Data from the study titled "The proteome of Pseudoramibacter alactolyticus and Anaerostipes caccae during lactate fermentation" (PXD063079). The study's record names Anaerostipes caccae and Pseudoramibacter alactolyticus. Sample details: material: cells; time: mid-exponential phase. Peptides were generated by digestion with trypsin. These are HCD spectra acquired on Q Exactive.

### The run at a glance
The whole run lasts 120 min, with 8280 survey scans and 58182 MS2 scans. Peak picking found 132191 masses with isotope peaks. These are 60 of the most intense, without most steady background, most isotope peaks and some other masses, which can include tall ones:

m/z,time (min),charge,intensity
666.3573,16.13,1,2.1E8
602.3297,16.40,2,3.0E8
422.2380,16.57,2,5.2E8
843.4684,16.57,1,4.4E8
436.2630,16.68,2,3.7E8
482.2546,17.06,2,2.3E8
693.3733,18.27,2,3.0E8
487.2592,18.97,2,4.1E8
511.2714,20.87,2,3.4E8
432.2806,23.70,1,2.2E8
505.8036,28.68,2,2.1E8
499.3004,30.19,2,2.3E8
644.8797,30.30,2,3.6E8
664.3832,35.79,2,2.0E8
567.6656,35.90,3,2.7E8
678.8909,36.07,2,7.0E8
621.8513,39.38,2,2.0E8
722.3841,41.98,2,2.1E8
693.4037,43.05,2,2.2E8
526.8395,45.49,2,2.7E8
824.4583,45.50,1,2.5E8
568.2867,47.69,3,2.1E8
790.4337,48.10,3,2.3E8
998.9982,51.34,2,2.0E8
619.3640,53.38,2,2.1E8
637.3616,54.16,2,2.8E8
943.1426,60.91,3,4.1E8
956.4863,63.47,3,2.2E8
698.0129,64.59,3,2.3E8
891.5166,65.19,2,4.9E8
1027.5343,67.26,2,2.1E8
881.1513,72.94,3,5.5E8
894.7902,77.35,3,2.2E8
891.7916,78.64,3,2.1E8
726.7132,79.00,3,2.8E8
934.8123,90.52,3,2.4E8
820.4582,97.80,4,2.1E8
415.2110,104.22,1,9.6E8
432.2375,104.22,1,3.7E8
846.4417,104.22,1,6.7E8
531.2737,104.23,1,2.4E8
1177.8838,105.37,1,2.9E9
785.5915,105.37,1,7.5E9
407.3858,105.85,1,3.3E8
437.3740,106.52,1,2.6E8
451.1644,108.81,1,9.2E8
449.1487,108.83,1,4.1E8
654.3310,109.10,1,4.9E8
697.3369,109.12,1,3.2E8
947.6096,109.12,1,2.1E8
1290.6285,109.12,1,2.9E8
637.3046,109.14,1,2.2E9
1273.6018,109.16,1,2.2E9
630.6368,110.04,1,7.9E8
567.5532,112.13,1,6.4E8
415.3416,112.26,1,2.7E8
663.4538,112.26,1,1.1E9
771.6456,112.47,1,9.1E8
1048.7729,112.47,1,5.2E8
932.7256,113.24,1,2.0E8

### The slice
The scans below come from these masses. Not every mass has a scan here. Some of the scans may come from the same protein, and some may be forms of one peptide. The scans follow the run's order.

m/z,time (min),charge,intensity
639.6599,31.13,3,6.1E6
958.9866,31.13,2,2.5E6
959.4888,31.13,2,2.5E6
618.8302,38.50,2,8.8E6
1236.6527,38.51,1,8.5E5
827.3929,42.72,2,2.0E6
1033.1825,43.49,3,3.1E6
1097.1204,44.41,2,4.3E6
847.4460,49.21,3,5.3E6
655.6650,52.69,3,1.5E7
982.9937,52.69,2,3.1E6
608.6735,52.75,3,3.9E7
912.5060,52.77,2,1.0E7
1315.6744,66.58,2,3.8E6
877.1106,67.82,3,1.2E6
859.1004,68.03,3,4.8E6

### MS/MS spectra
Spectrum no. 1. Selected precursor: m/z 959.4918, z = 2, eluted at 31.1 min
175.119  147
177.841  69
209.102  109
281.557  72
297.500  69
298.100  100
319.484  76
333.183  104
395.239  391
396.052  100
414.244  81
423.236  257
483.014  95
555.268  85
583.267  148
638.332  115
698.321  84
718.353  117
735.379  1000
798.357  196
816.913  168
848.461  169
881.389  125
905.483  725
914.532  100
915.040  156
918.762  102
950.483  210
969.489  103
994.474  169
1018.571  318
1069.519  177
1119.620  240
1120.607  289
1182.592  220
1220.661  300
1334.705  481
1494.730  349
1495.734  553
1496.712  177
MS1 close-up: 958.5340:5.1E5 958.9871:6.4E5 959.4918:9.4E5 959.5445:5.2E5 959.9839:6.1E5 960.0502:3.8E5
Rank 1: ITAHC(cam)NTTIGLPGTFSAR with an M+1 precursor
Conf.: 99%
Source protein: Ethanolamine ammonia-lyase large subunit (eutB, E6MIA1)
Fragment assignments: y1 at 175.12, internal AH at 209.10, y3 at 333.18, a4 at 395.24, b4 at 423.24, a5 at 555.27, b5 at 583.27, y6 at 638.33, y7-NH3 at 718.35, y7 at 735.38, b7 at 798.36, y8 at 848.46, b8-H2O at 881.39, y9 at 905.48, precursor-NH3++ at 950.48, b9-H2O at 994.47, y10 at 1018.57, b10 at 1069.52, y11 at 1119.62, b11 at 1182.59, y12 at 1220.66, y13 at 1334.71, y14 at 1494.73, y14 M+1 at 1495.73

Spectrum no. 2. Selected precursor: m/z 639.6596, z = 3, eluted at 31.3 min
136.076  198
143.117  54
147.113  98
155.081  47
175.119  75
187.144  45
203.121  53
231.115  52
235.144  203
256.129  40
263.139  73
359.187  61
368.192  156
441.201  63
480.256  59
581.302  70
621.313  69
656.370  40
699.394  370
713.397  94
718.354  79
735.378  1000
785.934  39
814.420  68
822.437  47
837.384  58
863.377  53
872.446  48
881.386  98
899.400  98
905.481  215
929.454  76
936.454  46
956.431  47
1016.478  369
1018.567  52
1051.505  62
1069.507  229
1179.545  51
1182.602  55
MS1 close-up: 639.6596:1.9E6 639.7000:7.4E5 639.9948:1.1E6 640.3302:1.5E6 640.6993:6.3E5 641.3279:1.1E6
Rank 1: ITAHC(cam)NTTIGLPGTFSAR
Conf.: 90%
Source protein: Ethanolamine ammonia-lyase large subunit (eutB, E6MIA1)
Fragment assignments: internal PG at 155.08, y1 at 175.12, a2 at 187.14, internal PGT at 256.13, y7-H2O++ at 359.19, y7++ at 368.19, b8-H2O++ at 441.20, y4 at 480.26, y5 at 581.30, y7-NH3 at 718.35, y7 at 735.38, b8-H2O at 881.39, b8 at 899.40, y9 at 905.48, y10 at 1018.57, b10-H2O at 1051.51, b10 at 1069.51, b11 at 1182.60

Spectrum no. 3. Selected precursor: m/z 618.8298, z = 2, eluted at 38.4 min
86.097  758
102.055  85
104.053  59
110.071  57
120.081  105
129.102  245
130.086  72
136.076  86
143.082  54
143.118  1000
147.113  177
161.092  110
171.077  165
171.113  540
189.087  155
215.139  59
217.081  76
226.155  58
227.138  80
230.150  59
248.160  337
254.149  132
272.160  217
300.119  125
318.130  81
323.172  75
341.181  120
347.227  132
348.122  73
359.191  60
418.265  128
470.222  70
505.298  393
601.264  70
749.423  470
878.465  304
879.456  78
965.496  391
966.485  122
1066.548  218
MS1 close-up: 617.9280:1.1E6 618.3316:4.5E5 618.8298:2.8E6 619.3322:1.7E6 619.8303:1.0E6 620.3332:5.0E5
Rank 1: GLTSEMISAVTK
Conf.: 99%
Source protein: Ethanolamine ammonia-lyase large subunit (eutB, E6MIA1)
Fragment assignments: Imm-L/I at 86.10, Imm-E at 102.06, Imm-M at 104.05, y1-H2O at 129.10, y1-NH3 at 130.09, a2 at 143.12, y1 at 147.11, internal TS-CO at 161.09, internal TS-H2O at 171.08, b2 at 171.11, internal TS at 189.09, internal LT at 215.14, internal SE at 217.08, y2-H2O at 230.15, y2 at 248.16, b3-H2O at 254.15, b3 at 272.16, internal TSE-H2O at 300.12, internal TSE at 318.13, b4-H2O at 341.18, y3 at 347.23, internal SEM at 348.12, b4 at 359.19, y4 at 418.27, b5-H2O at 470.22, y5 at 505.30, b6-H2O at 601.26, y7 at 749.42, y8 at 878.47, y9 at 965.50, y10 at 1066.55

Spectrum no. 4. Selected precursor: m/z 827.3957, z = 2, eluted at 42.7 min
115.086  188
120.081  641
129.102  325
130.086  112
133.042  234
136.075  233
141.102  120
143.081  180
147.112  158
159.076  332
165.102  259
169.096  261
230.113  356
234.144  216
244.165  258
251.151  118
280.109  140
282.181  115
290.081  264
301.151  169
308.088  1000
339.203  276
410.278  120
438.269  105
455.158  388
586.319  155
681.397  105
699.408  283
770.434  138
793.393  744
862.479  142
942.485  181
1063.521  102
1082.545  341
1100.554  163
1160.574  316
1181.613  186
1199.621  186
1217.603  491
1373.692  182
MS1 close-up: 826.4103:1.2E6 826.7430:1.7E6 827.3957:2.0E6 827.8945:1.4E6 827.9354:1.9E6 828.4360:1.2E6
Rank 1: DGKLTALAGDASVFC(cam)E
Conf.: 99%
Source protein: Ethanolamine ammonia-lyase large subunit (eutB, E6MIA1)
Fragment assignments: Imm-F at 120.08, Imm-C(cam) at 133.04, internal AS at 159.08, y2-H2O at 290.08, b3 at 301.15, y2 at 308.09, y3 at 455.16, b6 at 586.32, b7-H2O at 681.40, b7 at 699.41, b8 at 770.43, b10 at 942.49, b12-H2O at 1082.55, b12 at 1100.55, b13-H2O at 1181.61, b13 at 1199.62

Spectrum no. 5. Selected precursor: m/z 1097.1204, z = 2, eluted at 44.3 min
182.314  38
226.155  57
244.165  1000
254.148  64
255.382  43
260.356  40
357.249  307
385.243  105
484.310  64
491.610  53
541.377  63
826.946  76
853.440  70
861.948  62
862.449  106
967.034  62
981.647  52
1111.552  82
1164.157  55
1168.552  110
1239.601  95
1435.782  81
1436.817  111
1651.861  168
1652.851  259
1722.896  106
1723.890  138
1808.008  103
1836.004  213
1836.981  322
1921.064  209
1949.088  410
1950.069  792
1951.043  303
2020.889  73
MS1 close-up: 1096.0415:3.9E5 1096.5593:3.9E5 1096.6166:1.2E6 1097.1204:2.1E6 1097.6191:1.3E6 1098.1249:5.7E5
Rank 1: K(ac)AVLGKMAYYLEGIKELPK
Conf.: 25%
Lower-ranked matches: KAVLGKMAYYLEGIK(ac)ELPK (prob. 15%); KAVLGK(ac)MAYYLEGIKELPK (prob. 15%)
Positional isomers that this scan does not fully resolve.
Source protein: Lipid kinase, YegS/Rv2252/BmrU family (ANACAC_03444, B0MIJ0, Anaerostipes caccae), if the peptide is right
Fragment assignments under the best match: y2-H2O at 226.16, y2 at 244.17, y3 at 357.25, internal IKEL at 484.31, y15-NH3++ at 861.95, y15-NH3++ M+1 at 862.45, b17-NH3++ at 967.03, y15-NH3 at 1722.90, y15-NH3 M+1 at 1723.89, y16-NH3 at 1836.00, b16 at 1836.98, b17 at 1950.07

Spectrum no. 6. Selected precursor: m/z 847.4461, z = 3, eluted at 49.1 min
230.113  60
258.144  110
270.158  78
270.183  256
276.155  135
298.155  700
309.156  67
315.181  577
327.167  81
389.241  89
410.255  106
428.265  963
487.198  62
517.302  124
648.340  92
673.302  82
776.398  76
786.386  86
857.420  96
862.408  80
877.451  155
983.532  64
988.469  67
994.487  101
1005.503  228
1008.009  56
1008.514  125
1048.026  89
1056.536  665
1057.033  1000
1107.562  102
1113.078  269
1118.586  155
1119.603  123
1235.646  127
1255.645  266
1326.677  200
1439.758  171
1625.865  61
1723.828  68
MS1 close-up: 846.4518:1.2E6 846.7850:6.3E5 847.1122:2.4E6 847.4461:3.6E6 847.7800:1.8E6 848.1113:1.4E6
Rank 1: WKIPTQC(cam)SVLAHIQTQMGAIEK with an M+1 precursor
Conf.: 99%
Source protein: Ethanolamine ammonia-lyase large subunit (eutB, E6MIA1)
Fragment assignments: internal TQ at 230.11, y2-H2O at 258.14, y2 at 276.16, b2-NH3 at 298.16, internal PTQ-H2O at 309.16, b2 at 315.18, internal PTQ at 327.17, y3 at 389.24, b3-H2O at 410.26, b3 at 428.27, internal PTQC(cam) at 487.20, y5 at 517.30, y6 at 648.34, internal PTQC(cam)SV at 673.30, y7 at 776.40, y8 at 877.45, y9-NH3 at 988.47, y9 at 1005.50, y18++ at 1008.01, y18++ M+1 at 1008.51, y19-NH3++ at 1048.03, y19++ at 1056.54, y19++ M+1 at 1057.03, y20++ at 1113.08, y10 at 1118.59, y11 at 1255.65, y12 at 1326.68, y13 at 1439.76, y15 at 1625.87

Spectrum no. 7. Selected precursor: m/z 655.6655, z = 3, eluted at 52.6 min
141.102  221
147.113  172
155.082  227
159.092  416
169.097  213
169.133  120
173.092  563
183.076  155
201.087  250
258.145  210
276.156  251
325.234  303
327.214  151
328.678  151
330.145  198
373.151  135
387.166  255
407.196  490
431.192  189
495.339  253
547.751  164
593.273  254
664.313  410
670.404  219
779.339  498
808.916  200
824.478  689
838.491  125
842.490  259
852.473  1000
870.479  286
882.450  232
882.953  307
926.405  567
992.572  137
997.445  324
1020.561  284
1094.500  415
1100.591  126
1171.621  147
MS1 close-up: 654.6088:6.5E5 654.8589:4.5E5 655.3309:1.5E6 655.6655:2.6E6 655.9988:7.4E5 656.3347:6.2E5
Rank 1: EAFGLRPVPAFDAWMEK with an M+1 precursor
Conf.: 99%
Source protein: Ethanolamine ammonia-lyase large subunit (eutB, E6MIA1)
Fragment assignments: internal PA-CO at 141.10, y1 at 147.11, Imm-W at 159.09, internal PA at 169.10, a2 at 173.09, b2-H2O at 183.08, b2 at 201.09, y2-H2O at 258.15, y2 at 276.16, internal GLR at 327.21, b6-H2O++ at 328.68, b3-H2O at 330.15, internal DAW at 373.15, b4-H2O at 387.17, y3 at 407.20, internal PAFD at 431.19, y9++ at 547.75, y4 at 593.27, y5 at 664.31, y6 at 779.34, y14++ at 808.92, a8 at 842.49, b8-H2O at 852.47, b8 at 870.48, y15++ at 882.45, y15++ M+1 at 882.95, y7 at 926.41, y8 at 997.45, b10-H2O at 1020.56, y9 at 1094.50

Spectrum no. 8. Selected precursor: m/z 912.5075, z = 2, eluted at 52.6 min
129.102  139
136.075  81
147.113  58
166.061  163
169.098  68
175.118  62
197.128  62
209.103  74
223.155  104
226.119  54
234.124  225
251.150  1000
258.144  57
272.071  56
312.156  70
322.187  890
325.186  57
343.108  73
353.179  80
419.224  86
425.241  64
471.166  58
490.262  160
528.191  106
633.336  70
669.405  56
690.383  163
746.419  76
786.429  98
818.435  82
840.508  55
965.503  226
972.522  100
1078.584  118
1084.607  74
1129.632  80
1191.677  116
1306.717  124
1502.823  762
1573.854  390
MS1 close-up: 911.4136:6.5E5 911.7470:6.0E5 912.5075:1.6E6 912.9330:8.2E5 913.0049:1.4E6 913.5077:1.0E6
Rank 1: LHAPVDLLFQSIAGSQK
Conf.: 99%
Source protein: Ethanolamine ammonia-lyase large subunit (eutB, E6MIA1)
Fragment assignments: y1-H2O at 129.10, y1 at 147.11, internal AP at 169.10, internal PV at 197.13, internal HA at 209.10, a2 at 223.16, b2 at 251.15, y2-NH3 at 258.14, internal PVD at 312.16, b3 at 322.19, y4 at 419.22, internal PVDL at 425.24, y5 at 490.26, b6 at 633.34, y7 at 690.38, b7 at 746.42, y8 at 818.44, y9 at 965.50, y10 at 1078.58, y11 at 1191.68, y14 at 1502.82, y15 at 1573.85

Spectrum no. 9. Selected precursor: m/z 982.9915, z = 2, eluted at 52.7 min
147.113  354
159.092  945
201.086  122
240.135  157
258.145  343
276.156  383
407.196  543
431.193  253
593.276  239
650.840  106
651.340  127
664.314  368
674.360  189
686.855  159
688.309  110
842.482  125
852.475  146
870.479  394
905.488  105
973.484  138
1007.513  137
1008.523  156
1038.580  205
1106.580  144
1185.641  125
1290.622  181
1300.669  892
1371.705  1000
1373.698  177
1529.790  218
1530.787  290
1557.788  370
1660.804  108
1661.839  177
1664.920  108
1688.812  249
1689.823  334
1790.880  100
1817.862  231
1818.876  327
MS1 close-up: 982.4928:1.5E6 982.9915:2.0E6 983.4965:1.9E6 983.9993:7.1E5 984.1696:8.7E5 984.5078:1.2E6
Rank 1: EAFGLRPVPAFDAWMEK with an M+1 precursor
Conf.: 99%
Source protein: Ethanolamine ammonia-lyase large subunit (eutB, E6MIA1)
Fragment assignments: y1 at 147.11, Imm-W at 159.09, b2 at 201.09, y2-H2O at 258.15, y2 at 276.16, y3 at 407.20, internal PAFD at 431.19, y4 at 593.28, b12++ at 650.84, b12++ M+1 at 651.34, y5 at 664.31, b6 at 674.36, internal PAFDAW at 688.31, b8-H2O at 852.48, b8 at 870.48, precursor-H2O++ at 973.48, b10 at 1038.58, b11 at 1185.64, y11 at 1290.62, b12 at 1300.67, b13 at 1371.71, a14 at 1529.79, a14 M+1 at 1530.79, b14 at 1557.79, b15 at 1688.81, b15 M+1 at 1689.82, b16 at 1817.86, b16 M+1 at 1818.88

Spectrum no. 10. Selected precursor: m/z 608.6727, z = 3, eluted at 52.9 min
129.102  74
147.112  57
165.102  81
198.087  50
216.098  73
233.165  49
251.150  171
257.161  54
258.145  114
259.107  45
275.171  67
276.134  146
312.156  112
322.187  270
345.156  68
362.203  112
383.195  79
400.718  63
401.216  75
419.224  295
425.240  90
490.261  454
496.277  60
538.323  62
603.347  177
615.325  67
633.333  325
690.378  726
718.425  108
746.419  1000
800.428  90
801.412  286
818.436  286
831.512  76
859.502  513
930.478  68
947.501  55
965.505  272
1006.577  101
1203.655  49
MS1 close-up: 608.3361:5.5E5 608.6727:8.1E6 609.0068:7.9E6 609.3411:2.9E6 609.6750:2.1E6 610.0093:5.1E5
The same neutral mass as scan 8, in a different charge state and at about the same time. Recurring here: scan 8's b6, b7, y1, y4, y5, y7, y8 and y9.
Rank 1: LHAPVDLLFQSIAGSQK
Conf.: 99%
Source protein: Ethanolamine ammonia-lyase large subunit (eutB, E6MIA1)
Fragment assignments: y1-H2O at 129.10, y1 at 147.11, internal QS-H2O at 198.09, internal QS at 216.10, b2 at 251.15, y2-H2O at 257.16, y2-NH3 at 258.15, y2 at 275.17, internal FQ at 276.13, internal PVD at 312.16, b3 at 322.19, y3 at 362.20, internal APVD at 383.20, y8-H2O++ at 400.72, y4-H2O at 401.22, y4 at 419.22, internal PVDL at 425.24, y5 at 490.26, internal PVDLL at 538.32, y6 at 603.35, b6-H2O at 615.33, b6 at 633.33, y7 at 690.38, a7 at 718.43, b7 at 746.42, y8-H2O at 800.43, y8-NH3 at 801.41, y8 at 818.44, a8 at 831.51, b8 at 859.50, y9-H2O at 947.50, y9 at 965.51, b9 at 1006.58, b11-H2O at 1203.66

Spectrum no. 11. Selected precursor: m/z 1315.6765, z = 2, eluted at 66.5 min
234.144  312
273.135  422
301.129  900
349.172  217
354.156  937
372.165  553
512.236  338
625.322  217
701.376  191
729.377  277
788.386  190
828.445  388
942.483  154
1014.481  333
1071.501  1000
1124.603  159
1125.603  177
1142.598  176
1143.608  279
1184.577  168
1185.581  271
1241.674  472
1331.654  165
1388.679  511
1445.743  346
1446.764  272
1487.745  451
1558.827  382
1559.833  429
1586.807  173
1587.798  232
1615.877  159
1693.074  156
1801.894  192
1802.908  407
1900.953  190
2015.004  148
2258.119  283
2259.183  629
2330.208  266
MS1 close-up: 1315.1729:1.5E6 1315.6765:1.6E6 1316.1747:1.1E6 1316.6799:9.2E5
Rank 1: HYAPFLVNTVVGFIGPEYLYDSK with an M+1 precursor
Conf.: 99%
Source protein: Ethanolamine ammonia-lyase large subunit (eutB, E6MIA1)
Fragment assignments: y2 at 234.14, a2 at 273.14, b2 at 301.13, y3 at 349.17, b3-H2O at 354.16, b3 at 372.17, y4 at 512.24, y5 at 625.32, a6 at 701.38, b6 at 729.38, y6 at 788.39, b7 at 828.45, b8 at 942.48, y8 at 1014.48, y9 at 1071.50, b10-H2O at 1124.60, b10-H2O M+1 at 1125.60, b10 at 1142.60, b10 M+1 at 1143.61, y10 at 1184.58, y10 M+1 at 1185.58, b11 at 1241.67, y11 at 1331.65, y12 at 1388.68, b13 at 1445.74, y13 at 1487.75, b14 at 1558.83, b14 M+1 at 1559.83, y14 at 1586.81, y14 M+1 at 1587.80, b15 at 1615.88, y16 at 1801.89, y16 M+1 at 1802.91, y17 at 1900.95

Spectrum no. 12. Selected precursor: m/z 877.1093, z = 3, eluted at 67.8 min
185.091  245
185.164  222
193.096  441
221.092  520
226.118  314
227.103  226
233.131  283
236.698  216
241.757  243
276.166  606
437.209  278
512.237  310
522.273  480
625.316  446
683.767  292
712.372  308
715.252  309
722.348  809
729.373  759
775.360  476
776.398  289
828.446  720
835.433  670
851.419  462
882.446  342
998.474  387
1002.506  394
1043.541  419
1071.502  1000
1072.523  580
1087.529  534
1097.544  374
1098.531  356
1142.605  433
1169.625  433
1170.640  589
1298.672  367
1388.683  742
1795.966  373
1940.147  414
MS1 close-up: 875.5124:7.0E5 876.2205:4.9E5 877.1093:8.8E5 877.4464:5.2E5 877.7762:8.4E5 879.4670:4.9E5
Rank 1: HYAPFLVNTVVGFIGPEYLYDSK
Conf.: 90%
Source protein: Ethanolamine ammonia-lyase large subunit (eutB, E6MIA1)
Fragment assignments: y4 at 512.24, b9++ at 522.27, y5 at 625.32, b6 at 729.37, b7 at 828.45, y15-H2O++ at 835.43, b9 at 1043.54, y9 at 1071.50, b10 at 1142.61, b12 at 1298.67, y12 at 1388.68

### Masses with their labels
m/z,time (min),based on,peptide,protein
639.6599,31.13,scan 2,ITAHC(cam)NTTIGLPGTFSAR,eutB
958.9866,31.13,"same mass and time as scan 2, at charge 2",ITAHC(cam)NTTIGLPGTFSAR,eutB
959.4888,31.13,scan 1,ITAHC(cam)NTTIGLPGTFSAR with an M+1 precursor,eutB
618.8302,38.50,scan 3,GLTSEMISAVTK,eutB
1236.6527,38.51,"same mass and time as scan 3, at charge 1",GLTSEMISAVTK,eutB
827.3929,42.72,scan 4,DGKLTALAGDASVFC(cam)E,eutB
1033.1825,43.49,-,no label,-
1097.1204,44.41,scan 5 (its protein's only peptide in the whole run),K(ac)AVLGKMAYYLEGIKELPK (only a guess),"Lipid kinase, YegS/Rv2252/BmrU family (B0MIJ0), if the peptide is right (rests on one peptide)"
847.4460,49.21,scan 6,WKIPTQC(cam)SVLAHIQTQMGAIEK with an M+1 precursor,eutB
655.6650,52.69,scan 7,EAFGLRPVPAFDAWMEK with an M+1 precursor,eutB
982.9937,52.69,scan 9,EAFGLRPVPAFDAWMEK with an M+1 precursor,eutB
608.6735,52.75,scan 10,LHAPVDLLFQSIAGSQK,eutB
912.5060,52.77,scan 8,LHAPVDLLFQSIAGSQK,eutB
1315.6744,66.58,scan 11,HYAPFLVNTVVGFIGPEYLYDSK with an M+1 precursor,eutB
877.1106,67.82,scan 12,HYAPFLVNTVVGFIGPEYLYDSK,eutB
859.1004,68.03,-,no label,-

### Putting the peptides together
- Scans 1, 2, 3, 4, 6, 7, 8, 9, 10, 11 and 12: 7 peptides of Ethanolamine ammonia-lyase large subunit (eutB, E6MIA1). These scans cover residues 116-127, 143-160, 216-254, 318-340, 418-434 and 440-455 of its 455 residues.